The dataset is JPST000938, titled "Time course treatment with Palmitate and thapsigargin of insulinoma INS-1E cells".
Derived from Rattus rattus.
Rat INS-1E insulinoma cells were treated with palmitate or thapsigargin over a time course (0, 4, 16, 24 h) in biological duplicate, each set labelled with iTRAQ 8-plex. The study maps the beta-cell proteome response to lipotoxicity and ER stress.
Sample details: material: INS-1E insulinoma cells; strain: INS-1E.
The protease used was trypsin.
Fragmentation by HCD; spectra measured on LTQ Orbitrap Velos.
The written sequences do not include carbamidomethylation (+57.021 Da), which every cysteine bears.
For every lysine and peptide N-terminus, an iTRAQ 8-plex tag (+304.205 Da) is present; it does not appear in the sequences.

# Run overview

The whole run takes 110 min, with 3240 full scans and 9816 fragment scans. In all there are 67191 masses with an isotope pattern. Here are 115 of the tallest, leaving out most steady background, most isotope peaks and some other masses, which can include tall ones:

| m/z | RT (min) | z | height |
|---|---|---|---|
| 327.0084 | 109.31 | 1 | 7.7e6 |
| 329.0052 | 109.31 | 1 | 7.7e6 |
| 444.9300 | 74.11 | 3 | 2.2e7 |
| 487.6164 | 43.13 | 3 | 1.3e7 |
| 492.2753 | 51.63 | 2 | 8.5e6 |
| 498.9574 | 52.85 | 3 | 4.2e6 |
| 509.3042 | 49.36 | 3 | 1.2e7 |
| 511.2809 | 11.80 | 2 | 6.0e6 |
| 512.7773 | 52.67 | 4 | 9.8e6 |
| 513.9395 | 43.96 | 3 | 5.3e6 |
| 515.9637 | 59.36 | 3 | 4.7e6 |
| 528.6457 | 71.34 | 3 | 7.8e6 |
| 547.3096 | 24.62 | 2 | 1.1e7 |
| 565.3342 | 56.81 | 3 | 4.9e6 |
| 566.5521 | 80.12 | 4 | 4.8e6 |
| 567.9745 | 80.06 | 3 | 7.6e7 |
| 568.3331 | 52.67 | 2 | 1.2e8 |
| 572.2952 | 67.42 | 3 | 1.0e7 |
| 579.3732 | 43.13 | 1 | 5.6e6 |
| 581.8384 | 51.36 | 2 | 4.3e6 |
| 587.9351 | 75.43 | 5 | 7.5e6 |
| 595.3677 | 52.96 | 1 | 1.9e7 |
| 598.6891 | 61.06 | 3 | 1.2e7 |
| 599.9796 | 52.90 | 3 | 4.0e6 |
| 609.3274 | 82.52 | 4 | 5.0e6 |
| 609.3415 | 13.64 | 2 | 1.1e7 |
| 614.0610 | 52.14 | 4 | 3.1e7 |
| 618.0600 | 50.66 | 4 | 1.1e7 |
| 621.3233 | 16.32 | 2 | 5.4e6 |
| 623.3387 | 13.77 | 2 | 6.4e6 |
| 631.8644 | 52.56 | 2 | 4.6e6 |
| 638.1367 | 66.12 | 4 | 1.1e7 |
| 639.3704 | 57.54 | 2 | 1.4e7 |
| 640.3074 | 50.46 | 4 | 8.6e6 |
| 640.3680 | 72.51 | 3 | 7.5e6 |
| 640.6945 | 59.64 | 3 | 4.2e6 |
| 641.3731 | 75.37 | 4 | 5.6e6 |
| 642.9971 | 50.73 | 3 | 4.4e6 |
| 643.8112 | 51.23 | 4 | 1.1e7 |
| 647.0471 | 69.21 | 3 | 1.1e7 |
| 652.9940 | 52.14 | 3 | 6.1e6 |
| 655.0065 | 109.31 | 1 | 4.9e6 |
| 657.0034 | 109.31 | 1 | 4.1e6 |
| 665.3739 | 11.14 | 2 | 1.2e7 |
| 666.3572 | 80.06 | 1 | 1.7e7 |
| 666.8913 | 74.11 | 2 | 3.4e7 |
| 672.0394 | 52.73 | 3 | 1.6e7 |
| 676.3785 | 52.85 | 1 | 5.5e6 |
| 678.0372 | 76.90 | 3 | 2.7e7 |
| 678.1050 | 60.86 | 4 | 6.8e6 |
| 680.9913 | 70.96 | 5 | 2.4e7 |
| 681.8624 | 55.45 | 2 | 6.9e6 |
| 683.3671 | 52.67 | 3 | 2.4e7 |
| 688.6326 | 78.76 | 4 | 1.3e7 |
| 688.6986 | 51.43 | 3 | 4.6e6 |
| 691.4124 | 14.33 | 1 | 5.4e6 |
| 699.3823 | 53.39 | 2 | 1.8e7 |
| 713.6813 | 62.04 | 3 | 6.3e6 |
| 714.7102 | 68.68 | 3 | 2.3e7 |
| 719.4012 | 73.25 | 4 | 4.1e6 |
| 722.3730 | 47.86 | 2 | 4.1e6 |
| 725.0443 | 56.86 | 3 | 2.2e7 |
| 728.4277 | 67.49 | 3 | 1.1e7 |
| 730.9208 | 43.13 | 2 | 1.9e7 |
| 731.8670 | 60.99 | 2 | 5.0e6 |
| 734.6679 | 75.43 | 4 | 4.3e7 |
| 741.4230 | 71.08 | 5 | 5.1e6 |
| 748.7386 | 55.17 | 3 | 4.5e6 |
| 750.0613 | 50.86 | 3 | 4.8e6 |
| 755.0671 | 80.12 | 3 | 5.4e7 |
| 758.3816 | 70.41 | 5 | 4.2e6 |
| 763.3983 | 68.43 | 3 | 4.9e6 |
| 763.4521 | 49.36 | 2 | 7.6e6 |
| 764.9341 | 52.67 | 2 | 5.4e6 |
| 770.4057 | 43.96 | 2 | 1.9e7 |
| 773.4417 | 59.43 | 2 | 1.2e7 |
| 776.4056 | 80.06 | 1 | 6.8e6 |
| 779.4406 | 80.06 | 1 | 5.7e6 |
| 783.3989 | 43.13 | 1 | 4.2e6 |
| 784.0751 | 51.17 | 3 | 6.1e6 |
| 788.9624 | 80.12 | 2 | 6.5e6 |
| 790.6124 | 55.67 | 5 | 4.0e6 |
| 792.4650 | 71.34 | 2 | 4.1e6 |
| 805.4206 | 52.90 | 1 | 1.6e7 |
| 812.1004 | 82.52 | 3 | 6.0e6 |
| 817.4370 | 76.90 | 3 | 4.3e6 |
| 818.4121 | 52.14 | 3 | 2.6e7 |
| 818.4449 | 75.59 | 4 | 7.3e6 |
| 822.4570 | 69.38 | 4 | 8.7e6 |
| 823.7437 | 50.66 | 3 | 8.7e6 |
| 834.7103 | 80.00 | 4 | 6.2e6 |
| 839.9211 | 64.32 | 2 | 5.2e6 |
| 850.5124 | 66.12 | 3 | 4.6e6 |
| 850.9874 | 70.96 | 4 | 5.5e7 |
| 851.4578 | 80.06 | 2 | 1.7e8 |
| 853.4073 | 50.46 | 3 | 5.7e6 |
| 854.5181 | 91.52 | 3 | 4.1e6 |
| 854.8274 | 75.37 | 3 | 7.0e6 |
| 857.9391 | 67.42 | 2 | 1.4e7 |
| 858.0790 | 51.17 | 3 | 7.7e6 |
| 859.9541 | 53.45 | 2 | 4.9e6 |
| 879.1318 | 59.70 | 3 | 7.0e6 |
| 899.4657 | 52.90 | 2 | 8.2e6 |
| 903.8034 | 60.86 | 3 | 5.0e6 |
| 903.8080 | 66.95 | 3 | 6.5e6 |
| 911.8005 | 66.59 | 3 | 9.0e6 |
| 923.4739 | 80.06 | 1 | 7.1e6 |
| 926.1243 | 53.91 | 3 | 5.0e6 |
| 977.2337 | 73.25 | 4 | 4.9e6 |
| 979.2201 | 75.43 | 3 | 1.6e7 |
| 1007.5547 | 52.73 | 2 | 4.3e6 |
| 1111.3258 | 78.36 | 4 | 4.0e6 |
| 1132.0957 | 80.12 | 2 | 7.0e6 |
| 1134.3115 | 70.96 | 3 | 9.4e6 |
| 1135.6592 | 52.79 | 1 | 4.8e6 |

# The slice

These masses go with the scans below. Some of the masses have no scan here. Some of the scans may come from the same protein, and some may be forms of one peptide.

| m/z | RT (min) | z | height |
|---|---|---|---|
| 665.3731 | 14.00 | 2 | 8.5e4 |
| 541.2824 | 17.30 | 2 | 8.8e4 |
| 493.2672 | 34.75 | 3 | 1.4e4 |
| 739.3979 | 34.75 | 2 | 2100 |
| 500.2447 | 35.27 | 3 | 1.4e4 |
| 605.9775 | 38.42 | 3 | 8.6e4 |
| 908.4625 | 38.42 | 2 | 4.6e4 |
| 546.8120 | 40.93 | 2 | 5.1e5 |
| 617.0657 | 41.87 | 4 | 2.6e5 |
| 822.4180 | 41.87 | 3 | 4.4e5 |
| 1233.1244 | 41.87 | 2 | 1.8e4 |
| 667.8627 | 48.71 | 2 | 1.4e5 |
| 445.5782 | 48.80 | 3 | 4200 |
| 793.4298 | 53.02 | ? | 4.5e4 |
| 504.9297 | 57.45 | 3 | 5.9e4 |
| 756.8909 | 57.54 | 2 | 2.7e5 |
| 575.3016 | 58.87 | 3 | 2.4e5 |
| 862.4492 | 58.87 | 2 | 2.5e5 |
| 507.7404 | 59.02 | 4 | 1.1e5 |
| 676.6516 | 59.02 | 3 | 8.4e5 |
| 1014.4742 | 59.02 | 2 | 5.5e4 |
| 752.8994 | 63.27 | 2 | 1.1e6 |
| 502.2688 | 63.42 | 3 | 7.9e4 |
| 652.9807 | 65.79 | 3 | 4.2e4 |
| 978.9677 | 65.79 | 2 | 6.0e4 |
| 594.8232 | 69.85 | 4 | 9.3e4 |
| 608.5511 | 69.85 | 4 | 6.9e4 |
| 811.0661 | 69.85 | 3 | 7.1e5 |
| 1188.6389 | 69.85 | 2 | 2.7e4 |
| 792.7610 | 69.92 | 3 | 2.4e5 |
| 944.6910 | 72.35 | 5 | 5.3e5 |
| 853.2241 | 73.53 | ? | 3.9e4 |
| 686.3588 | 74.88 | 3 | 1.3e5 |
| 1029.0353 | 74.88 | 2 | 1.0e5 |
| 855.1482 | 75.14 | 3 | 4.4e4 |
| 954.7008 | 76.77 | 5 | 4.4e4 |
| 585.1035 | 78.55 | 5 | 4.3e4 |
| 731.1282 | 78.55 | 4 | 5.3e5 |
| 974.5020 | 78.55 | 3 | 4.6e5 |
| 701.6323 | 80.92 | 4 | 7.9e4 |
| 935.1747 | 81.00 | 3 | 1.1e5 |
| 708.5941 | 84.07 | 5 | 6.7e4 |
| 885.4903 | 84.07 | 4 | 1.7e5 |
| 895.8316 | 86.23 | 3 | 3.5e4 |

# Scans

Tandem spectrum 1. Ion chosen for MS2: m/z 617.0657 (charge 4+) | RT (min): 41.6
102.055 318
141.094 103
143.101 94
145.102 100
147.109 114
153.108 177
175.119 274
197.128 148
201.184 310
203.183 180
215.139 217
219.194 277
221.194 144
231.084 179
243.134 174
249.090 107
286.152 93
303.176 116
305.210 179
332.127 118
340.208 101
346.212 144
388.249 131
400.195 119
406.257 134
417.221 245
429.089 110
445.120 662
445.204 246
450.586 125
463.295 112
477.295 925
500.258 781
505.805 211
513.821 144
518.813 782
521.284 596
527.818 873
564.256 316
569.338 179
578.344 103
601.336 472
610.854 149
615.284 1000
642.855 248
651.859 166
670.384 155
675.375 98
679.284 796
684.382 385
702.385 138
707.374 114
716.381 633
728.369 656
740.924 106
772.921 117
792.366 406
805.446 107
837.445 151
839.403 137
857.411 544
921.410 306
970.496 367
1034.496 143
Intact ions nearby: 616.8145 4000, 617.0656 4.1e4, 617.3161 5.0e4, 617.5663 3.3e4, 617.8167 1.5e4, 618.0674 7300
Labelled peaks: 175.119 is y1, 303.176 is y2, 417.221 is y3, 564.256 is y4, 679.284 is y5, 792.366 is y6, 921.410 is y7, 1034.496 is y8, 406.257 is b1, 521.284 is b2, 477.295 is b3(2+), 527.818 is b4(2+), 601.336 is b5(2+), 651.859 is b6(2+), 716.381 is b7(2+), 772.921 is b8(2+), 837.445 is b9(2+), 286.152 is y2-NH3, 400.195 is y3-NH3, 500.258 is y4-CH4SO, 615.284 is y5-CH4SO, 728.369 is y6-CH4SO, 857.411 is y7-CH4SO, 970.496 is y8-CH4SO, 518.813 is b4-H2O(2+), 642.855 is b6-H2O(2+), 707.374 is b7-H2O(2+), 215.139 is internal-EL-CO, 243.134 is internal-EL, 249.090 is internal-TM(+15.99), 102.055 is imm. E, 305.210 is tag ion
First choice: TDKTM(+15.99)TELEIDM(+15.99)NQR
Conf.: secure, 99%
Could also be: nothing close
Protein: Ubiquitin carboxyl-terminal hydrolase (Usp5, A6ILL7, Rattus norvegicus)

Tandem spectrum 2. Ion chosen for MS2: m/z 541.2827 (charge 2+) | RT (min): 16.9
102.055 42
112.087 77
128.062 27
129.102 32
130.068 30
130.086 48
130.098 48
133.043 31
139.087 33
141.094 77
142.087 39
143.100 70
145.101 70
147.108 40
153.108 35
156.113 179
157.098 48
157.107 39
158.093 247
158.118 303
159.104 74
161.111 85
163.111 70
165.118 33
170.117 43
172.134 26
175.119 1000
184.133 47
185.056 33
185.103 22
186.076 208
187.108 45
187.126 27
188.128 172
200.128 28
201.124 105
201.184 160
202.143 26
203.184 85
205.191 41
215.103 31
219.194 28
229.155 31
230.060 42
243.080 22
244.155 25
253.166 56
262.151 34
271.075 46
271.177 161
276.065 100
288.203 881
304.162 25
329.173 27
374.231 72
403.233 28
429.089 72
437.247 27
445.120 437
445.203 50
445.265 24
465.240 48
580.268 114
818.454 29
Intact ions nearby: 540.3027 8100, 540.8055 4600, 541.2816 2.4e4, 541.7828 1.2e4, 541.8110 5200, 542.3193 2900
Labelled peaks: no assignments
First choice: no peptide assigned

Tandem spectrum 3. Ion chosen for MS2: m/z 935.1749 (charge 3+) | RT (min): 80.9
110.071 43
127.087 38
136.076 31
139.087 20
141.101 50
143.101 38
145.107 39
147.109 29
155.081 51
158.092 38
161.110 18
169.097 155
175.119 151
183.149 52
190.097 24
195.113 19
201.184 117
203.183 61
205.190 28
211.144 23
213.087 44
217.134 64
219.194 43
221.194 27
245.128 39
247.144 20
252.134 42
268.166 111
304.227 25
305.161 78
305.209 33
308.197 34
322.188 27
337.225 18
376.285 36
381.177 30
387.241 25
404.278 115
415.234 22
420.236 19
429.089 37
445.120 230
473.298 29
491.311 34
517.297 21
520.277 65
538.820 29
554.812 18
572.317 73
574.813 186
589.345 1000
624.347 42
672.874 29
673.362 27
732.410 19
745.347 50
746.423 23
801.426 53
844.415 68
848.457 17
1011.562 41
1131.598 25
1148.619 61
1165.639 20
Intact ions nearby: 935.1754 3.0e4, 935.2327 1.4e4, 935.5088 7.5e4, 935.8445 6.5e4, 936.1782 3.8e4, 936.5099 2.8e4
Labelled peaks: 175.119 is y1, 322.188 is y2, 589.345 is y5, 801.426 is y7, 1011.562 is y9, 554.812 is y10(2+), 1165.639 is y11, 404.278 is b1, 491.311 is b2, 517.297 is b7(2+), 1148.619 is b8, 574.813 is b8(2+), 624.347 is b9(2+), 672.874 is b10(2+), 848.457 is b13(2+), 158.092 is y1-NH3, 305.161 is y2-NH3, 572.317 is y5-NH3, 473.298 is b2-H2O, 1131.598 is b8-NH3, 376.285 is a1, 127.087 is internal-GP-CO, 141.101 is internal-PA-CO, 155.081 is internal-GP, 169.097 is internal-PA, 183.149 is internal-PL-CO, 195.113 is internal-PP, 211.144 is internal-PL, 213.087 is internal-PD, 217.134 is internal-PF-CO, 245.128 is internal-PF, 247.144 is internal-VF, 252.134 is internal-GPP, 268.166 is internal-PAV, 308.197 is internal-PPL, 381.177 is internal-PDPA, 415.234 is internal-PAVF, 520.277 is internal-PPLPD, 305.209 is tag ion
First choice: VSVTARDDVPFFGPPLPDPAVFR
Conf.: secure, 99%
Could also be: nothing close
Protein: Rap1 GTPase-activating protein (Rap1gap, A0A8I5ZN32, Rattus norvegicus)

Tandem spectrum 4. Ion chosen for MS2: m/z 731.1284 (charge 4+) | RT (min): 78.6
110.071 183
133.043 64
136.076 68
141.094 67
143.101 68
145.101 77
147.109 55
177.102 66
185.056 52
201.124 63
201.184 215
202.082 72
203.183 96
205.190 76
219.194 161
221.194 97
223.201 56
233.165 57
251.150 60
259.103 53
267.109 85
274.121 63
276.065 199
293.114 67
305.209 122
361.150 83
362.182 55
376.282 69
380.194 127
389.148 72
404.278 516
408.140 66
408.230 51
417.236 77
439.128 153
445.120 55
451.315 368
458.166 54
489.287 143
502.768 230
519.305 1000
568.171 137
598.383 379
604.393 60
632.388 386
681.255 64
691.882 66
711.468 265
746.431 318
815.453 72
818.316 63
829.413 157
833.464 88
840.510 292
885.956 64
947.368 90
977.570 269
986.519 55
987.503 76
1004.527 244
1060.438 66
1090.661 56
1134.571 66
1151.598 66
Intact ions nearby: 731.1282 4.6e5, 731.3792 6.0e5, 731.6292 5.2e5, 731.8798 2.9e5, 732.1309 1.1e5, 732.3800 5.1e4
Labelled peaks: 451.315 is y1, 598.383 is y2, 711.468 is y3, 840.510 is y4, 977.570 is y5, 489.287 is y5(2+), 1090.661 is y6, 691.882 is y8(2+), 829.413 is y10(2+), 885.956 is y11(2+), 404.278 is b1, 519.305 is b2, 632.388 is b3, 746.431 is b4, 833.464 is b5, 1004.527 is b7, 1151.598 is b8, 815.453 is b5-H2O, 986.519 is b7-H2O, 987.503 is b7-NH3, 1134.571 is b8-NH3, 376.282 is a1, 604.393 is a3, 202.082 is internal-NS, 251.150 is internal-LH, 259.103 is internal-SNG, 267.109 is internal-HE, 274.121 is internal-IC, 276.065 is internal-CD, 293.114 is internal-YE, 362.182 is internal-ELH-H2O, 380.194 is internal-ELH, 389.148 is internal-ICD, 408.140 is internal-DYE, 439.128 is internal-CDY, 568.171 is internal-CDYE, 110.071 is imm. H, 133.043 is imm. C(cam), 136.076 is imm. Y, 305.209 is tag ion
First choice: VDLNSNGFICDYELHELFK
Conf.: secure, 99%
Could also be: nothing close
Protein: Plastin-3 (Pls3, Q63598, Rattus norvegicus)

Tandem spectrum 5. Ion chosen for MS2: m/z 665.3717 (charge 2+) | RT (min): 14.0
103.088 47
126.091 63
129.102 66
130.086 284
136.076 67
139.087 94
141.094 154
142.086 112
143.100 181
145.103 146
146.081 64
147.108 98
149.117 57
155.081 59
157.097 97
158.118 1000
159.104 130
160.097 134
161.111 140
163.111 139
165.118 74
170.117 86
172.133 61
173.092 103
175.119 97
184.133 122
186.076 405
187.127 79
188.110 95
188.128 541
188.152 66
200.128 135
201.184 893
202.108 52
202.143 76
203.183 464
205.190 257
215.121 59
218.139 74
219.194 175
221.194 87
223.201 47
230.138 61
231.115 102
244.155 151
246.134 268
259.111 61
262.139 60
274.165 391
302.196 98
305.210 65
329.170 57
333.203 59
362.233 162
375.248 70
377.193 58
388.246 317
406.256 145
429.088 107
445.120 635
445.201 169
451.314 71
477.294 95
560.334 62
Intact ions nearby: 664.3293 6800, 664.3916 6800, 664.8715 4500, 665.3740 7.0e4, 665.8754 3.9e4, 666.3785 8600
Labelled peaks: no assignments
First choice: unknown

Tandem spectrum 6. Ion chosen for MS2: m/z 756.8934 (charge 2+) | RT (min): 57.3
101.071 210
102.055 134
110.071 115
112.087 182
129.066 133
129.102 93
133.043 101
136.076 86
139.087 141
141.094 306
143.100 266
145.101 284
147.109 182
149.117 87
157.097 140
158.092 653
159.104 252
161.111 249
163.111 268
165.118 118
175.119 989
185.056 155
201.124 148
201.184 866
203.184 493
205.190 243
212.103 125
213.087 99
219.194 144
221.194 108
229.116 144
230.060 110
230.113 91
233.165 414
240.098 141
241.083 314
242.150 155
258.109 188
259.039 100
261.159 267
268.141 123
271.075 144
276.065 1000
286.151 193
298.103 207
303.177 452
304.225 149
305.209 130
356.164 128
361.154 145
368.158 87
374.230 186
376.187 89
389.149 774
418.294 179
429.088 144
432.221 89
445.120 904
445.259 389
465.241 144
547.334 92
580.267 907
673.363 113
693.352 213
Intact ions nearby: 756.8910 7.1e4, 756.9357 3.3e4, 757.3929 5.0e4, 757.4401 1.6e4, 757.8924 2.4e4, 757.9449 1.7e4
Labelled peaks: 175.119 is y1, 303.177 is y3, 432.221 is y4, 673.363 is y6, 465.241 is b1, 580.267 is b2, 693.352 is b3, 158.092 is y1-NH3, 286.151 is y3-NH3, 240.098 is internal-EGA-H2O, 258.109 is internal-EGA, 376.187 is internal-DLF, 101.071 is imm. Q, 102.055 is imm. E, 112.087 is imm. R-NH3, 133.043 is imm. C(cam), 305.209 is tag ion
First choice: CDLFIQEGAR
Conf.: secure, 99%
Could also be: nothing close
Protein: Cytokine-like nuclear factor N-PAC (Glyr1, Q5RKH0, Rattus norvegicus)

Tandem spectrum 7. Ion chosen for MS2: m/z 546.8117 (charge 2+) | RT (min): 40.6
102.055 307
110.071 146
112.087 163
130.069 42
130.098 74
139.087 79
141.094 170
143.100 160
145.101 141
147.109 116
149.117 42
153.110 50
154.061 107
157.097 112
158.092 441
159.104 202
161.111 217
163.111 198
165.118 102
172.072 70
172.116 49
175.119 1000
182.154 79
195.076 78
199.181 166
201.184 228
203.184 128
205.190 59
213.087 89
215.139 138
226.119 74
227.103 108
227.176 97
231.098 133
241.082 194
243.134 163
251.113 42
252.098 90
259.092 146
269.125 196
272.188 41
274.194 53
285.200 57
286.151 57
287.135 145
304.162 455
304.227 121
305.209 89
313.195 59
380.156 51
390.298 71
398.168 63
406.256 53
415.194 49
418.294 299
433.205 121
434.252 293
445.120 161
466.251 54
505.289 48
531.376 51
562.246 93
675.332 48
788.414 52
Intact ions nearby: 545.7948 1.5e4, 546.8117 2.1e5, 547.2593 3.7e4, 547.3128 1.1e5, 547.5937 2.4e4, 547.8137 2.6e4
Labelled peaks: no assignments
First choice: unassigned

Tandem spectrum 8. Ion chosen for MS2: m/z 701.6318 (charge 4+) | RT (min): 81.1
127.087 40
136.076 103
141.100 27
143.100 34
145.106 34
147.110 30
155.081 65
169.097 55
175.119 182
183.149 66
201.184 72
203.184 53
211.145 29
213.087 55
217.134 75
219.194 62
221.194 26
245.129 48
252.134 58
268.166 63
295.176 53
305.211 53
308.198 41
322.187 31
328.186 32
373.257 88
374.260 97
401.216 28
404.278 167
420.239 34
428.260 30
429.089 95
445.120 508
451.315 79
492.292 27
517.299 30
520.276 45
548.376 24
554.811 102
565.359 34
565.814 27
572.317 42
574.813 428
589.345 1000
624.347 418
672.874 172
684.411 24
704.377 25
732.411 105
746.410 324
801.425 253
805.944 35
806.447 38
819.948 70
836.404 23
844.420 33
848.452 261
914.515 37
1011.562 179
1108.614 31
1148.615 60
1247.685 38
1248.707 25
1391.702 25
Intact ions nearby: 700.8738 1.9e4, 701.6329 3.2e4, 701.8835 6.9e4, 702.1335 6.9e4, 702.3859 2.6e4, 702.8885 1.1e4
The same neutral mass as scan 3, at another charge and at about the same time. Shared peaks include that scan's b10(2+), b13(2+), y1, y2, y5, y7, y9 and y10(2+).
Labelled peaks: 175.119 is y1, 322.187 is y2, 492.292 is y4, 589.345 is y5, 295.176 is y5(2+), 704.377 is y6, 801.425 is y7, 401.216 is y7(2+), 914.515 is y8, 1011.562 is y9, 1108.614 is y10, 554.811 is y10(2+), 404.278 is b1, 517.299 is b7(2+), 1148.615 is b8, 574.813 is b8(2+), 1247.685 is b9, 624.347 is b9(2+), 672.874 is b10(2+), 746.410 is b11(2+), 819.948 is b12(2+), 848.452 is b13(2+), 572.317 is y5-NH3, 565.814 is b8-H2O(2+), 127.087 is internal-GP-CO, 141.100 is internal-PA-CO, 155.081 is internal-GP, 169.097 is internal-PA, 183.149 is internal-PL-CO, 211.145 is internal-PL, 213.087 is internal-PD, 217.134 is internal-PF-CO, 245.129 is internal-PF, 252.134 is internal-GPP, 268.166 is internal-PAV, 308.198 is internal-PPL, 428.260 is internal-VTAR, 520.276 is internal-PPLPD, 305.211 is tag ion, 1248.707 is b9 13C
First choice: VSVTARDDVPFFGPPLPDPAVFR
Conf.: secure, 99%
Could also be: nothing close
Protein: Rap1 GTPase-activating protein (Rap1gap, A0A8I5ZN32, Rattus norvegicus)

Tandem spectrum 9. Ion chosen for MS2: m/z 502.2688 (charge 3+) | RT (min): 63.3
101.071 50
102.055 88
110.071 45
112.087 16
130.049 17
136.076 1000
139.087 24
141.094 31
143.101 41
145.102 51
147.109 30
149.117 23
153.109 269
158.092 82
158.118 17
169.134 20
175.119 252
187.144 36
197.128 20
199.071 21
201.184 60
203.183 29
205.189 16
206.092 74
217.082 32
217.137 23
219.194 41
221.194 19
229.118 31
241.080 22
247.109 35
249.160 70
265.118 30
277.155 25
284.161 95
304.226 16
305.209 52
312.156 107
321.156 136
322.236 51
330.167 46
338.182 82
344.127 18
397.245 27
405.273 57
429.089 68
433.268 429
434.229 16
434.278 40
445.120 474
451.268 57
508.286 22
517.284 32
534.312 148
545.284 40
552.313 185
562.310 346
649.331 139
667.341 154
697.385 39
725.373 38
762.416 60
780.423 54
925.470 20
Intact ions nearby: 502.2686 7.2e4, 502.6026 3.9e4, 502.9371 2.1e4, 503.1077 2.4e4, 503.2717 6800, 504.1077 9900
Labelled peaks: 175.119 is y1, 338.182 is y2, 451.268 is y3, 552.313 is y4, 667.341 is y5, 780.423 is y6, 433.268 is b1, 562.310 is b2, 725.373 is b3, 158.092 is y1-NH3, 321.156 is y2-NH3, 649.331 is y5-H2O, 762.416 is y6-H2O, 925.470 is y7-H2O, 545.284 is b2-NH3, 405.273 is a1, 534.312 is a2, 697.385 is a3, 199.071 is internal-DT-H2O, 217.082 is internal-DT, 229.118 is internal-LD, 249.160 is internal-YL-CO, 277.155 is internal-YL, 312.156 is internal-LDT-H2O, 330.167 is internal-LDT, 101.071 is imm. Q, 102.055 is imm. E, 112.087 is imm. R-NH3, 136.076 is imm. Y, 305.209 is tag ion, 434.278 is b1 13C
First choice: QEYLDTLYR
Conf.: secure, 99%
Could also be: nothing close
Protein: Eukaryotic translation initiation factor 3 subunit E (Eif3e, Q641X8, Rattus norvegicus)

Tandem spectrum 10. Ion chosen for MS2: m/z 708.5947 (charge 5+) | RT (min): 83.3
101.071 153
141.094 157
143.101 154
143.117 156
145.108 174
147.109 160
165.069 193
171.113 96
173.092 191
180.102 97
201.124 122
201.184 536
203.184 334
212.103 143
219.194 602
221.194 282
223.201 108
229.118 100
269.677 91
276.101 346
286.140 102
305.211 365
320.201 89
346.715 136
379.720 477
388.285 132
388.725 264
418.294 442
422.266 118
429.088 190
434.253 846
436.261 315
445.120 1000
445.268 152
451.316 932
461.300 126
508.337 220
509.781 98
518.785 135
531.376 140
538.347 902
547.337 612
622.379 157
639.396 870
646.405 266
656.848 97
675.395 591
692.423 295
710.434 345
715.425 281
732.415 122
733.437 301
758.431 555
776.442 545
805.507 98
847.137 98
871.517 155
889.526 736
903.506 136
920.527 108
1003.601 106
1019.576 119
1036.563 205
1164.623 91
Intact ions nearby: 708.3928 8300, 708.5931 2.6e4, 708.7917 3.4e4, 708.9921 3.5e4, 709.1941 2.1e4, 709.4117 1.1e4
Labelled peaks: 451.316 is y1, 538.347 is y2, 269.677 is y2(2+), 639.396 is y3, 320.201 is y3(2+), 710.434 is y4, 434.253 is b1, 547.337 is b2, 675.395 is b3, 776.442 is b4, 889.526 is b5, 1036.563 is b6, 1164.623 is b7, 692.423 is y4-H2O, 346.715 is y4-H2O(2+), 805.507 is y5-H2O, 920.527 is y6-H2O, 758.431 is b4-H2O, 871.517 is b5-H2O, 143.117 is internal-AV-CO, 171.113 is internal-AV, 173.092 is internal-AT, 201.124 is internal-DI-CO, 229.118 is internal-DI, 276.101 is internal-M(+15.99)Q, 286.140 is internal-AVD, 101.071 is imm. Q, 305.211 is tag ion
First choice: EIQTLM(+15.99)QFGDTEIKATAVDIATSK
Conf.: probable, 90%
Could also be: nothing close
Protein: Heat shock protein family A (Hsp70) member 12A (Hspa12a, A0ABK0L380, Rattus norvegicus)

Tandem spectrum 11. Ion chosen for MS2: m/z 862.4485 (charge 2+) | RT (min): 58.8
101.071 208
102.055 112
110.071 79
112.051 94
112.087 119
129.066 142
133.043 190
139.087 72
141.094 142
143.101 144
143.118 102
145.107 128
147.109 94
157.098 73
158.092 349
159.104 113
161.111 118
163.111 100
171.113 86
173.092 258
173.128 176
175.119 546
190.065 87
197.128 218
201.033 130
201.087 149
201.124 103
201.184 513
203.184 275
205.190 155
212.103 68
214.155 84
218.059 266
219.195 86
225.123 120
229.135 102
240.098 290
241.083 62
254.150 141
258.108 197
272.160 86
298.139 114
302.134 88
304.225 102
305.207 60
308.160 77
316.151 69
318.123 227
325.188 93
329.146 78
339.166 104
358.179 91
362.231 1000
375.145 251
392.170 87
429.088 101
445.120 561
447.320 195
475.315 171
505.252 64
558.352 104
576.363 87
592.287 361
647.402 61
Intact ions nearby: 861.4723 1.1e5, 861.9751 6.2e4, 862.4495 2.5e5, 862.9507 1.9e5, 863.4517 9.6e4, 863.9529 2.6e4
Labelled peaks: 175.119 is y1, 392.170 is y3, 505.252 is y4, 592.287 is y5, 362.231 is b1, 475.315 is b2, 576.363 is b3, 647.402 is b4, 158.092 is y1-NH3, 318.123 is y2-NH3, 375.145 is y3-NH3, 558.352 is b3-H2O, 447.320 is a2, 298.139 is internal-LDS-H2O, 302.134 is internal-TAE, 316.151 is internal-LDS, 329.146 is internal-AEQ, 101.071 is imm. Q, 102.055 is imm. E, 112.087 is imm. R-NH3, 133.043 is imm. C(cam), 305.207 is tag ion
First choice: GITAEQLDSLGCR
Conf.: secure, 99%
Could also be: nothing close
Protein: Queuine tRNA-ribosyltransferase catalytic subunit 1 (Qtrt1, Q4QR99, Rattus norvegicus)

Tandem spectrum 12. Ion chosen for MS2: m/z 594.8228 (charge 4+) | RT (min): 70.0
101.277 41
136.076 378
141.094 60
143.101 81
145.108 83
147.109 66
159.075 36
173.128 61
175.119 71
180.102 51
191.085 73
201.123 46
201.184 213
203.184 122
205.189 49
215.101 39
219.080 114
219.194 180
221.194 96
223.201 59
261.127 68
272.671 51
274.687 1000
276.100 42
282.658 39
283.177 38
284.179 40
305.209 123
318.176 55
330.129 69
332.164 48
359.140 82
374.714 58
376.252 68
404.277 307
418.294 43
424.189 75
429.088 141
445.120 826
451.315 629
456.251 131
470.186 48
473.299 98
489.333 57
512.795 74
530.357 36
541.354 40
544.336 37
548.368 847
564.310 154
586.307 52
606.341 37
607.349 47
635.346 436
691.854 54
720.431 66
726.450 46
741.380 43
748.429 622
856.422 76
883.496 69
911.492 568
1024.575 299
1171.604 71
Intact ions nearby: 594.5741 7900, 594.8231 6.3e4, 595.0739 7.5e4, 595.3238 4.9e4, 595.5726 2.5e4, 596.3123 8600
Labelled peaks: 451.315 is y1, 548.368 is y2, 274.687 is y2(2+), 404.277 is b1, 564.310 is b2, 635.346 is b3, 748.429 is b4, 911.492 is b5, 1024.575 is b6, 1171.604 is b7, 530.357 is y2-H2O, 607.349 is a3, 720.431 is a4, 883.496 is a5, 159.075 is internal-GT, 173.128 is internal-TV-CO, 191.085 is internal-M(+15.99)A-CO, 201.123 is internal-TV, 215.101 is internal-VD, 219.080 is internal-M(+15.99)A, 261.127 is internal-IM(+15.99), 276.100 is internal-M(+15.99)AG, 330.129 is internal-VDD, 332.164 is internal-IM(+15.99)A, 424.189 is internal-YIM(+15.99), 136.076 is imm. Y, 305.209 is tag ion
First choice: VCALYIM(+15.99)AGTVDDVPK
Conf.: secure, 99%
Could also be: nothing close
Protein: Malectin (Mlec, Q5FVQ4, Rattus norvegicus)

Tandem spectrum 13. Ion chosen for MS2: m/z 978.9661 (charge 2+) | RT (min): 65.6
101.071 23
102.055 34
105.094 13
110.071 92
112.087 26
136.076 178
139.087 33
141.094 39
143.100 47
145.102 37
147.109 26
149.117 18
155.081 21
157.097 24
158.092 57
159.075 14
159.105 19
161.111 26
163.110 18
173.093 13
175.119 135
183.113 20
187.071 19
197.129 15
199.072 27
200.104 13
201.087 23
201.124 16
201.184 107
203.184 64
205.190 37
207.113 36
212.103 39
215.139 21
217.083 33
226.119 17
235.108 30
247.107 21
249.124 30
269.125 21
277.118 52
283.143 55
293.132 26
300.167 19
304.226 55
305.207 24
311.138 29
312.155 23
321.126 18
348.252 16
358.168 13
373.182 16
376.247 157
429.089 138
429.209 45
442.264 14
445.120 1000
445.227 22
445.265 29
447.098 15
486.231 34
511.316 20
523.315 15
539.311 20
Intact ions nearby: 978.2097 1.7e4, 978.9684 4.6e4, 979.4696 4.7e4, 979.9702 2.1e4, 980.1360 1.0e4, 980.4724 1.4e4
Labelled peaks: 175.119 is y1, 376.247 is b1, 539.311 is b2, 158.092 is y1-NH3, 358.168 is y3-NH3, 486.231 is y4-NH3, 348.252 is a1, 511.316 is a2, 101.071 is imm. Q, 102.055 is imm. E, 112.087 is imm. R-NH3, 136.076 is imm. Y, 305.207 is tag ion
First choice: AYFELSEYM(+15.99)QAER
Conf.: probable, 90%
Could also be: nothing close
Protein: Cell division cycle protein 27 homolog (Cdc27, Q4V8A2, Rattus norvegicus)

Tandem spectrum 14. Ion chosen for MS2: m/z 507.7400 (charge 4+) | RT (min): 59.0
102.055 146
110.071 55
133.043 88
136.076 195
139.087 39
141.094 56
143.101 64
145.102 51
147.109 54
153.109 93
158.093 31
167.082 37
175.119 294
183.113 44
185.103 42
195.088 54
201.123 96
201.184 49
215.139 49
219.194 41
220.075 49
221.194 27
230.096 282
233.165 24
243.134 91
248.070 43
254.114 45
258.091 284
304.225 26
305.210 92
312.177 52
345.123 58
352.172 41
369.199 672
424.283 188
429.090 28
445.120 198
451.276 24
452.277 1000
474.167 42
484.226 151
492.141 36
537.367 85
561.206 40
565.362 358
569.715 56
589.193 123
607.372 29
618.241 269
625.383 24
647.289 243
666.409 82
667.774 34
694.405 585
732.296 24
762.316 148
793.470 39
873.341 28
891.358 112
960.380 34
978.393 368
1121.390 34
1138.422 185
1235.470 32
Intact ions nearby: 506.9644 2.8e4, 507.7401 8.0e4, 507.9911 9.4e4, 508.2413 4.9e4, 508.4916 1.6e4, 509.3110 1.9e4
Labelled peaks: 175.119 is y1, 312.177 is y2, 369.199 is y3, 185.103 is y3(2+), 484.226 is y4, 647.289 is y5, 762.316 is y6, 891.358 is y7, 978.393 is y8, 1138.422 is y9, 569.715 is y9(2+), 1235.470 is y10, 618.241 is y10(2+), 667.774 is y11(2+), 732.296 is y12(2+), 452.277 is b1, 565.362 is b2, 694.405 is b3, 793.470 is b4, 158.093 is y1-NH3, 352.172 is y3-NH3, 873.341 is y7-H2O, 960.380 is y8-H2O, 1121.390 is y9-NH3, 561.206 is y9-NH3(2+), 424.283 is a1, 537.367 is a2, 666.409 is a3, 195.088 is internal-GH, 215.139 is internal-IE-CO, 220.075 is internal-CS-CO, 230.096 is internal-PC-CO, 243.134 is internal-IE, 248.070 is internal-CS, 258.091 is internal-PC, 345.123 is internal-PCS, 474.167 is internal-PCSE, 492.141 is internal-CSED, 589.193 is internal-PCSED, 102.055 is imm. E, 110.071 is imm. H, 133.043 is imm. C(cam), 136.076 is imm. Y, 305.210 is tag ion
First choice: FIEVPCSEDYDGHR
Conf.: secure, 99%
Could also be: nothing close
Protein: 2-oxoglutarate and iron-dependent oxygenase domain-containing protein 3 (Ogfod3, Q5M843, Rattus norvegicus)

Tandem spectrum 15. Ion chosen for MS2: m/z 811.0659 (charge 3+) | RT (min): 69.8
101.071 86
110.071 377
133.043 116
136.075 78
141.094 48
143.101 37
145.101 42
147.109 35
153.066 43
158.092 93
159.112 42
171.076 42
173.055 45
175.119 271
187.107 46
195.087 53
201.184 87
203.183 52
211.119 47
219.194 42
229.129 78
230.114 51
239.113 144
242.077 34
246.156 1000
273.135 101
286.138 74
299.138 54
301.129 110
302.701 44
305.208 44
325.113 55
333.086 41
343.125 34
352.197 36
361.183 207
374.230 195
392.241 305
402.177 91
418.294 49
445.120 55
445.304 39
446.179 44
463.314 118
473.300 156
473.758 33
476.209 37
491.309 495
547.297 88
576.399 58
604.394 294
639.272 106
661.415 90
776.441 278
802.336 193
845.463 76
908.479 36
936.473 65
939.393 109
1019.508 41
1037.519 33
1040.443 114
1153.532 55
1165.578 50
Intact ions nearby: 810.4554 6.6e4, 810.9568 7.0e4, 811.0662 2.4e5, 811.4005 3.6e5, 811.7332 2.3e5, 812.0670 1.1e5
Labelled peaks: 175.119 is y1, 246.156 is y2, 361.183 is y3, 476.209 is y4, 639.272 is y5, 802.336 is y6, 939.393 is y7, 1040.443 is y8, 1153.532 is y9, 392.241 is b1, 491.309 is b2, 604.394 is b3, 661.415 is b4, 776.441 is b5, 936.473 is b6, 1037.519 is b7, 1165.578 is b8, 158.092 is y1-NH3, 229.129 is y2-NH3, 473.300 is b2-H2O, 1019.508 is b7-H2O, 463.314 is a2, 576.399 is a3, 908.479 is a6, 173.055 is internal-GD, 211.119 is internal-TH-CO, 230.114 is internal-TQ, 239.113 is internal-TH, 273.135 is internal-HY-CO, 286.138 is internal-IGD, 301.129 is internal-HY, 333.086 is internal-GDC, 352.197 is internal-LTH, 402.177 is internal-THY, 101.071 is imm. Q, 110.071 is imm. H, 133.043 is imm. C(cam), 136.075 is imm. Y, 305.208 is tag ion
First choice: SVIGDCTQLLTHYYDDAR
Conf.: secure, 99%
Could also be: nothing close
Protein: Isoform 2 of Long-chain-fatty-acid--CoA ligase 6 (Acsl6, P33124-2, Rattus norvegicus) (or a close relative)

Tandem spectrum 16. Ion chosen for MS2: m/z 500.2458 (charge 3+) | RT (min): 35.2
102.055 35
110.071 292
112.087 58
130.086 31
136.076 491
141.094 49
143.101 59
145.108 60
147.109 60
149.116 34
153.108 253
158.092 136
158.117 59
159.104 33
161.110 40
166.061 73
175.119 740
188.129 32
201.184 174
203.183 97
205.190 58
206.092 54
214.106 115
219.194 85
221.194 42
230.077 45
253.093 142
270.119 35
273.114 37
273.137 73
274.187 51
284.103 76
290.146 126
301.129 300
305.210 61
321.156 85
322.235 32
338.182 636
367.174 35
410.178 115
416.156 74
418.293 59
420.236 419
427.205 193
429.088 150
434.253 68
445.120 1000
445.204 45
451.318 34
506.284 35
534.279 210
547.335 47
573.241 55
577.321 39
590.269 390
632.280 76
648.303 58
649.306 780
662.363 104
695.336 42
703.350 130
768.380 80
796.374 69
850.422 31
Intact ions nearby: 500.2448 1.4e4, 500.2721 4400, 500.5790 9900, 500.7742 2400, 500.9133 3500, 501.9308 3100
Labelled peaks: 175.119 is y1, 290.146 is y2, 427.205 is y3, 214.106 is y3(2+), 590.269 is y4, 703.350 is y5, 850.422 is y6, 420.236 is b1, 534.279 is b2, 649.306 is b3, 796.374 is b4, 158.092 is y1-NH3, 273.114 is y2-NH3, 410.178 is y3-NH3, 573.241 is y4-NH3, 632.280 is b3-NH3, 506.284 is a2, 768.380 is a4, 230.077 is internal-ND, 253.093 is internal-HD, 273.137 is internal-YH-CO, 301.129 is internal-YH, 416.156 is internal-YHD, 110.071 is imm. H, 112.087 is imm. R-NH3, 136.076 is imm. Y, 305.210 is tag ion
First choice: DNDFIYHDR
Conf.: secure, 99%
Could also be: nothing close
Protein: Programmed cell death 6-interacting protein (Pdcd6ip, Q9QZA2, Rattus norvegicus)

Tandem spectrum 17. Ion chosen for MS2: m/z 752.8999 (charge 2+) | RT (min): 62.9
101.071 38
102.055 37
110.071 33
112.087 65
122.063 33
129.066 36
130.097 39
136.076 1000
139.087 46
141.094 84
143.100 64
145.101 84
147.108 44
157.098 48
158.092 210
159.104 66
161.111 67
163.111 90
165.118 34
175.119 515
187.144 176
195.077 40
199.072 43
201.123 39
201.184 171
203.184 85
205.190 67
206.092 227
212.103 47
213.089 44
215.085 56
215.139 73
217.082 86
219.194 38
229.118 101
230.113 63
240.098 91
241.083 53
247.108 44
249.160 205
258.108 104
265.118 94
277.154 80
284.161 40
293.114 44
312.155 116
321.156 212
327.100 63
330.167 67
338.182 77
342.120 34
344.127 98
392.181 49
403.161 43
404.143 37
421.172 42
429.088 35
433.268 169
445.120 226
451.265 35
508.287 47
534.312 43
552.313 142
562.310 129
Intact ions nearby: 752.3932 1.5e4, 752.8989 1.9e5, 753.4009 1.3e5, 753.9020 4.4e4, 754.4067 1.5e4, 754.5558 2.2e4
Same neutral mass as scan 9, in a different charge state and at about the same time. The peaks in common include scan 9's b1, b2, y1, y2, y3 and y4.
Labelled peaks: 175.119 is y1, 338.182 is y2, 451.265 is y3, 552.313 is y4, 433.268 is b1, 562.310 is b2, 158.092 is y1-NH3, 321.156 is y2-NH3, 534.312 is a2, 312.155 is internal-LDT-H2O, 330.167 is internal-LDT, 392.181 is internal-YLD, 101.071 is imm. Q, 102.055 is imm. E, 112.087 is imm. R-NH3, 136.076 is imm. Y
First choice: QEYLDTLYR
Conf.: secure, 99%
Could also be: nothing close
Protein: Eukaryotic translation initiation factor 3 subunit E (Eif3e, Q641X8, Rattus norvegicus)

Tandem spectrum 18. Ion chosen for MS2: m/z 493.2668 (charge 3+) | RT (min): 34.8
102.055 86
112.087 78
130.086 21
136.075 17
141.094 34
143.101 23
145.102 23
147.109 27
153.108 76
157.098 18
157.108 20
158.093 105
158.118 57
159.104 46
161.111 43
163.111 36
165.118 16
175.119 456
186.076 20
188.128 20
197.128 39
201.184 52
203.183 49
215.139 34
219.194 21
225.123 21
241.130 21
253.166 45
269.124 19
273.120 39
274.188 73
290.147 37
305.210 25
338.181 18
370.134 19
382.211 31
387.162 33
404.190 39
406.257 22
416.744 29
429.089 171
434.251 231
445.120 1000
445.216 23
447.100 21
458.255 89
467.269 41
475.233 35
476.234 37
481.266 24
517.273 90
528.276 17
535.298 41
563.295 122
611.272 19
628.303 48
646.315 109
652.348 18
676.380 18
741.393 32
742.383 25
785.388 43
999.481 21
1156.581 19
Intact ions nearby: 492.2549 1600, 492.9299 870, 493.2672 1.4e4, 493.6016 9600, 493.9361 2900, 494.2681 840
Labelled peaks: 175.119 is y1, 290.147 is y2, 404.190 is y3, 517.273 is y4, 646.315 is y5, 458.255 is y7(2+), 434.251 is b1, 563.295 is b2, 676.380 is b3, 416.744 is b4(2+), 481.266 is b5(2+), 652.348 is b8(2+), 157.108 is y1-H2O, 158.093 is y1-NH3, 273.120 is y2-NH3, 387.162 is y3-NH3, 628.303 is y5-H2O, 785.388 is y6-NH3, 406.257 is a1, 535.298 is a2, 528.276 is internal-ELRE, 102.055 is imm. E, 112.087 is imm. R-NH3, 305.210 is tag ion
First choice: EELRELNDR
Conf.: secure, 99%
Could also be: nothing close
Protein: Lamin-B1 (Lmnb1, P70615, Rattus norvegicus)

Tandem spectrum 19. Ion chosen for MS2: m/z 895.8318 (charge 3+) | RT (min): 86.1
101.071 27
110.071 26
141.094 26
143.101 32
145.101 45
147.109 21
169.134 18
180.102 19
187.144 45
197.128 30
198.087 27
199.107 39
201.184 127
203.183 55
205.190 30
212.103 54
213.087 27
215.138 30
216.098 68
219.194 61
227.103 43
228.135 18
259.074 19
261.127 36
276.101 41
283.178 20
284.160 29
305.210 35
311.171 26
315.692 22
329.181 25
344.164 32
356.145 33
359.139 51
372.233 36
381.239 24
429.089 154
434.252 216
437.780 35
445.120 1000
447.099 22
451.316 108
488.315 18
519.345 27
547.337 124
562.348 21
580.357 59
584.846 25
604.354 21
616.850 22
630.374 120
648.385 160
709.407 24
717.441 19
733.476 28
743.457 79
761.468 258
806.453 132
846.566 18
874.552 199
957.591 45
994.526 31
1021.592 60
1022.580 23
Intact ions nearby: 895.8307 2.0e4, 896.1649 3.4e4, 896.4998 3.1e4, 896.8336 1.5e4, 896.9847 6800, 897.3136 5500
Labelled peaks: 451.316 is y1, 580.357 is y2, 709.407 is y3, 806.453 is y4, 994.526 is y6, 434.252 is b1, 547.337 is b2, 648.385 is b3, 761.468 is b4, 874.552 is b5, 1021.592 is b6, 562.348 is y2-H2O, 630.374 is b3-H2O, 743.457 is b4-H2O, 957.591 is b6-CH4SO, 519.345 is a2, 733.476 is a4, 846.566 is a5, 311.171 is internal-TLN-H2O, 329.181 is internal-TLN, 356.145 is internal-PEE, 101.071 is imm. Q, 305.210 is tag ion, 1022.580 is b6 13C
First choice: EITLLM(+15.99)QTLNTLSTPEEK
Conf.: secure, 99%
Could also be: nothing close
Protein: Taxilin alpha (Txlna, B2GV14, Rattus norvegicus)

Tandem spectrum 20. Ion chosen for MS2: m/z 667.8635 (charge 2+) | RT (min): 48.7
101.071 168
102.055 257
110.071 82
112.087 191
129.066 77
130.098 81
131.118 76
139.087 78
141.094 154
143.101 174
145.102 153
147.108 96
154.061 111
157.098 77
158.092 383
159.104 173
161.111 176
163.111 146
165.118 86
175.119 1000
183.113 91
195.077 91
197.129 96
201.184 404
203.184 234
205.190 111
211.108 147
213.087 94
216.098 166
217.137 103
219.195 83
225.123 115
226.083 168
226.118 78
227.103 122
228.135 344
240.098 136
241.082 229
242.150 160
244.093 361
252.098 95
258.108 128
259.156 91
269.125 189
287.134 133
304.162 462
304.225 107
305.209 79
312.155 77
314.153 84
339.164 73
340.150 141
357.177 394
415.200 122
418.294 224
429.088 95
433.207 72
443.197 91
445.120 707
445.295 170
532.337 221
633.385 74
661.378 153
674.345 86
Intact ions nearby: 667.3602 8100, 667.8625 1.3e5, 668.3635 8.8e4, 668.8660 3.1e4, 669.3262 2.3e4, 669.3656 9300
Labelled peaks: 175.119 is y1, 304.162 is y2, 433.207 is y3, 674.345 is y5, 418.294 is b1, 532.337 is b2, 661.378 is b3, 158.092 is y1-NH3, 287.134 is y2-NH3, 415.200 is y3-H2O, 633.385 is a3, 339.164 is internal-NEL-H2O, 357.177 is internal-NEL, 101.071 is imm. Q, 102.055 is imm. E, 112.087 is imm. R-NH3, 305.209 is tag ion
First choice: LNELQEER
Conf.: secure, 99%
Could also be: nothing close
Protein: S-phase cyclin A-associated protein in the ER (Scaper, A0ABK0M1U7, Rattus norvegicus)

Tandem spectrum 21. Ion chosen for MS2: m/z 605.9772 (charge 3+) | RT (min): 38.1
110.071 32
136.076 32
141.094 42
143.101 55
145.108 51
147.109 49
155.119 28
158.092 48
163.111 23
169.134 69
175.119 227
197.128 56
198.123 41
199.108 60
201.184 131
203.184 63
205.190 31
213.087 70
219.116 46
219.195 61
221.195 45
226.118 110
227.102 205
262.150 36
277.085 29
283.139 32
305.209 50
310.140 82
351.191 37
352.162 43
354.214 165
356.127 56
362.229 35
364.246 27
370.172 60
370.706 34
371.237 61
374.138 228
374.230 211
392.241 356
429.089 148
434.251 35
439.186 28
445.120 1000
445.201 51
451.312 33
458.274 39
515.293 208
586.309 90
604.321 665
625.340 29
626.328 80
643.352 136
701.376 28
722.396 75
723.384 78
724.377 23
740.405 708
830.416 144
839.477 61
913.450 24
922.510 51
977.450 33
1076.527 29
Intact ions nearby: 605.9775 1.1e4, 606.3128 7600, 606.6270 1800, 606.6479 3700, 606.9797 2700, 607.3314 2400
Labelled peaks: 175.119 is y1, 371.237 is y3, 458.274 is y4, 515.293 is y5, 643.352 is y6, 740.405 is y7, 370.706 is y7(2+), 839.477 is y8, 392.241 is b1, 604.321 is b3, 701.376 is b4, 830.416 is b5, 977.450 is b6, 1076.527 is b7, 158.092 is y1-NH3, 354.214 is y3-NH3, 625.340 is y6-H2O, 626.328 is y6-NH3, 722.396 is y7-H2O, 723.384 is y7-NH3, 922.510 is y9-CH4SO, 586.309 is b3-H2O, 913.450 is b6-CH4SO, 364.246 is a1, 169.134 is internal-VP-CO, 197.128 is internal-VP, 198.123 is internal-PQ-CO, 199.108 is internal-PE-CO, 213.087 is internal-PD, 226.118 is internal-PQ, 227.102 is internal-PE, 277.085 is internal-EM(+15.99), 283.139 is internal-PQG, 310.140 is internal-PDP, 356.127 is internal-PEM(+15.99)-H2O, 370.172 is internal-PQGS, 374.138 is internal-PEM(+15.99), 439.186 is internal-PDPE, 305.209 is tag ion, 724.377 is y7-NH3 13C
First choice: SPDPEM(+15.99)VPQGSPVR
Conf.: secure, 99%
Could also be: nothing close
Protein: Protein transport protein sec16 (Sec16a, A0A8I5ZTA3, Rattus norvegicus)

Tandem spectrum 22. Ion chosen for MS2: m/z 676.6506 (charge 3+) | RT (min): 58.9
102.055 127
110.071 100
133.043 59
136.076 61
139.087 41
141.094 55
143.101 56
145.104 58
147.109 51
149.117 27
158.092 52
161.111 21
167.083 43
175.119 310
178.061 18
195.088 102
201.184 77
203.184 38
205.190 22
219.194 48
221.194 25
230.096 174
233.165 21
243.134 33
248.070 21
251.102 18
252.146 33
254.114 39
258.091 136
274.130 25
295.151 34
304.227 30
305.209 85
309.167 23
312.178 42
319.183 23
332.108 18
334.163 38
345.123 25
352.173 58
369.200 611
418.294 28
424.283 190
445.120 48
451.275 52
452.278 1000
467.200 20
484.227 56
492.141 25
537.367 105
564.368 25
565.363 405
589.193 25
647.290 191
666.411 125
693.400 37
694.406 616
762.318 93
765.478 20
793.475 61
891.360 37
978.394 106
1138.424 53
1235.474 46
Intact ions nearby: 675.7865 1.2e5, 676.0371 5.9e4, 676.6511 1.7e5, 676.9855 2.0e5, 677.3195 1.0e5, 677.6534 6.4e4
Same neutral mass as scan 14, at another charge and at about the same time. Recurring here: scan 14's y3, y4, y5, y6, y7, y8, y9 and y10.
Labelled peaks: 175.119 is y1, 312.178 is y2, 369.200 is y3, 484.227 is y4, 647.290 is y5, 762.318 is y6, 891.360 is y7, 978.394 is y8, 1138.424 is y9, 1235.474 is y10, 452.278 is b1, 565.363 is b2, 694.406 is b3, 793.475 is b4, 158.092 is y1-NH3, 295.151 is y2-NH3, 352.173 is y3-NH3, 467.200 is y4-NH3, 424.283 is a1, 537.367 is a2, 666.411 is a3, 765.478 is a4, 195.088 is internal-GH, 230.096 is internal-PC-CO, 243.134 is internal-IE, 248.070 is internal-CS, 258.091 is internal-PC, 332.108 is internal-SED, 345.123 is internal-PCS, 492.141 is internal-CSED, 589.193 is internal-PCSED, 102.055 is imm. E, 110.071 is imm. H, 133.043 is imm. C(cam), 136.076 is imm. Y, 305.209 is tag ion
First choice: FIEVPCSEDYDGHR
Conf.: secure, 99%
Could also be: nothing close
Protein: 2-oxoglutarate and iron-dependent oxygenase domain-containing protein 3 (Ogfod3, Q5M843, Rattus norvegicus)

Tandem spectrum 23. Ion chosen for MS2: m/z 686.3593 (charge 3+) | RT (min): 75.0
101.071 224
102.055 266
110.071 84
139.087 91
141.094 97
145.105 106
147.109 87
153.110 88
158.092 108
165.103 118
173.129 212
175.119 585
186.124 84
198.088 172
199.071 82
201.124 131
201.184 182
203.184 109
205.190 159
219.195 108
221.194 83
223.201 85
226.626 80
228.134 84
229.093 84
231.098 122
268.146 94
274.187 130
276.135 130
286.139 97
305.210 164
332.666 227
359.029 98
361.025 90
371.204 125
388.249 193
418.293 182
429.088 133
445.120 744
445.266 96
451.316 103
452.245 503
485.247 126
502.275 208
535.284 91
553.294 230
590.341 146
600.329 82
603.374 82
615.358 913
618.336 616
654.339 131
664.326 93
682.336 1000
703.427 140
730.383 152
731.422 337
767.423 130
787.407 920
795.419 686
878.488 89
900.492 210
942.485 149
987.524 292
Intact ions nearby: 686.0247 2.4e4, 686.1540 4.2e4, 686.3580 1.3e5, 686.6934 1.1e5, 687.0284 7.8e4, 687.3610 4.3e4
Labelled peaks: 175.119 is y1, 274.187 is y2, 502.275 is y4, 615.358 is y5, 730.383 is y6, 787.407 is y7, 900.492 is y8, 987.524 is y9, 452.245 is b1, 553.294 is b2, 682.336 is b3, 795.419 is b4, 942.485 is b5, 158.092 is y1-NH3, 371.204 is y3-NH3, 485.247 is y4-NH3, 535.284 is b2-H2O, 618.336 is b3-CH4SO, 664.326 is b3-H2O, 731.422 is b4-CH4SO, 878.488 is b5-CH4SO, 654.339 is a3, 767.423 is a4, 173.129 is internal-SL-CO, 201.124 is internal-SL, 228.134 is internal-LN, 229.093 is internal-NN, 231.098 is internal-TE, 276.135 is internal-FQ, 286.139 is internal-LGD, 101.071 is imm. Q, 102.055 is imm. E, 305.210 is tag ion
First choice: M(+15.99)TELFQSLGDLNNVR
Conf.: secure, 99%
Could also be: nothing close
Protein: Utrophin (Utrn, G3V7L1, Rattus norvegicus)

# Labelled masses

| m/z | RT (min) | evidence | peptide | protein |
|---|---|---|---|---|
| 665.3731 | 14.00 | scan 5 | no label | - |
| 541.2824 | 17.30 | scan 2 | no label | - |
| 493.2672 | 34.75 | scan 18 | EELRELNDR | Lmnb1 |
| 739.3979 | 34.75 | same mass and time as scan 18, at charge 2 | EELRELNDR | Lmnb1 |
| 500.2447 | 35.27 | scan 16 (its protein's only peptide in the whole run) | DNDFIYHDR | Pdcd6ip (rests on one peptide) |
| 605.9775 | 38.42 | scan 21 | SPDPEM(+15.99)VPQGSPVR | Sec16a |
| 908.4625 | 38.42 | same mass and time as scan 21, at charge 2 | SPDPEM(+15.99)VPQGSPVR | Sec16a |
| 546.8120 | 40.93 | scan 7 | no label | - |
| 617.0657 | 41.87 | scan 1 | TDKTM(+15.99)TELEIDM(+15.99)NQR | Usp5 |
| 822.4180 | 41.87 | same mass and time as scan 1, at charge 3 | TDKTM(+15.99)TELEIDM(+15.99)NQR | Usp5 |
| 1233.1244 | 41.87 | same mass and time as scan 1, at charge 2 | TDKTM(+15.99)TELEIDM(+15.99)NQR | Usp5 |
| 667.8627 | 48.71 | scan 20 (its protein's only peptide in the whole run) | LNELQEER | Scaper (rests on one peptide) |
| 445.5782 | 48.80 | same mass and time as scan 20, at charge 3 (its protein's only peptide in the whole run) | LNELQEER | Scaper (rests on one peptide) |
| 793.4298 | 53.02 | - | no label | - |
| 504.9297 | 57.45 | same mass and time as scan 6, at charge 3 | CDLFIQEGAR | Glyr1 |
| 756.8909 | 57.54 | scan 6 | CDLFIQEGAR | Glyr1 |
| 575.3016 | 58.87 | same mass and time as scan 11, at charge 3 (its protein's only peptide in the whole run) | GITAEQLDSLGCR | Qtrt1 (rests on one peptide) |
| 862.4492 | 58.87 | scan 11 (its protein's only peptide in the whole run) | GITAEQLDSLGCR | Qtrt1 (rests on one peptide) |
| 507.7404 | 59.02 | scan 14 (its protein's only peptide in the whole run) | FIEVPCSEDYDGHR | Ogfod3 (rests on one peptide) |
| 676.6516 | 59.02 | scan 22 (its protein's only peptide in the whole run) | FIEVPCSEDYDGHR | Ogfod3 (rests on one peptide) |
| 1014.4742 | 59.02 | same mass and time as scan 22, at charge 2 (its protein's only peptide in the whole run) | FIEVPCSEDYDGHR | Ogfod3 (rests on one peptide) |
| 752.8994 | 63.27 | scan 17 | QEYLDTLYR | Eif3e |
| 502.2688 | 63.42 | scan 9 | QEYLDTLYR | Eif3e |
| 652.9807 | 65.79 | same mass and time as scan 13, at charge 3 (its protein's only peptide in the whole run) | AYFELSEYM(+15.99)QAER | Cdc27 (rests on one peptide) |
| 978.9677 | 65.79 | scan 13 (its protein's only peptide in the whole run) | AYFELSEYM(+15.99)QAER | Cdc27 (rests on one peptide) |
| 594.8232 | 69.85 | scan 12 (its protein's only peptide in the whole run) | VCALYIM(+15.99)AGTVDDVPK | Mlec (rests on one peptide) |
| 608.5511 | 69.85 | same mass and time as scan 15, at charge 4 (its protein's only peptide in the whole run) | SVIGDCTQLLTHYYDDAR | Acsl6 (or a close relative) (rests on one peptide) |
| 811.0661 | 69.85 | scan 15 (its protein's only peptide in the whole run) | SVIGDCTQLLTHYYDDAR | Acsl6 (or a close relative) (rests on one peptide) |
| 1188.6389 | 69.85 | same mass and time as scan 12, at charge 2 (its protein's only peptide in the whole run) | VCALYIM(+15.99)AGTVDDVPK | Mlec (rests on one peptide) |
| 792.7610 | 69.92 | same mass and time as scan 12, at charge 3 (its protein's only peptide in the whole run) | VCALYIM(+15.99)AGTVDDVPK | Mlec (rests on one peptide) |
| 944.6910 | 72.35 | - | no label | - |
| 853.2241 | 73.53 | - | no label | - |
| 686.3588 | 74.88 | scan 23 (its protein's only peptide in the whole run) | M(+15.99)TELFQSLGDLNNVR | Utrn (rests on one peptide) |
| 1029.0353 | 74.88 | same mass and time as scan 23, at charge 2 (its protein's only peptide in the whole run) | M(+15.99)TELFQSLGDLNNVR | Utrn (rests on one peptide) |
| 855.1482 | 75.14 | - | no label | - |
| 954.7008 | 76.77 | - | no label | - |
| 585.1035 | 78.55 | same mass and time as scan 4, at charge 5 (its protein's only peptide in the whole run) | VDLNSNGFICDYELHELFK | Pls3 (rests on one peptide) |
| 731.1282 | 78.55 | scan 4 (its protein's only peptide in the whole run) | VDLNSNGFICDYELHELFK | Pls3 (rests on one peptide) |
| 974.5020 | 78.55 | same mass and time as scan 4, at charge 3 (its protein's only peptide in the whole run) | VDLNSNGFICDYELHELFK | Pls3 (rests on one peptide) |
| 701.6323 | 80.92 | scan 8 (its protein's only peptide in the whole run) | VSVTARDDVPFFGPPLPDPAVFR | Rap1gap (rests on one peptide) |
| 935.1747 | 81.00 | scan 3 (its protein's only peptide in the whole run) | VSVTARDDVPFFGPPLPDPAVFR | Rap1gap (rests on one peptide) |
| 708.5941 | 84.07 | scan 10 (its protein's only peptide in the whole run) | EIQTLM(+15.99)QFGDTEIKATAVDIATSK | Hspa12a (rests on one peptide) |
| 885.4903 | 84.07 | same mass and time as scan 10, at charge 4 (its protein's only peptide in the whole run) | EIQTLM(+15.99)QFGDTEIKATAVDIATSK | Hspa12a (rests on one peptide) |
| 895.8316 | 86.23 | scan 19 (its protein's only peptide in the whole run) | EITLLM(+15.99)QTLNTLSTPEEK | Txlna (rests on one peptide) |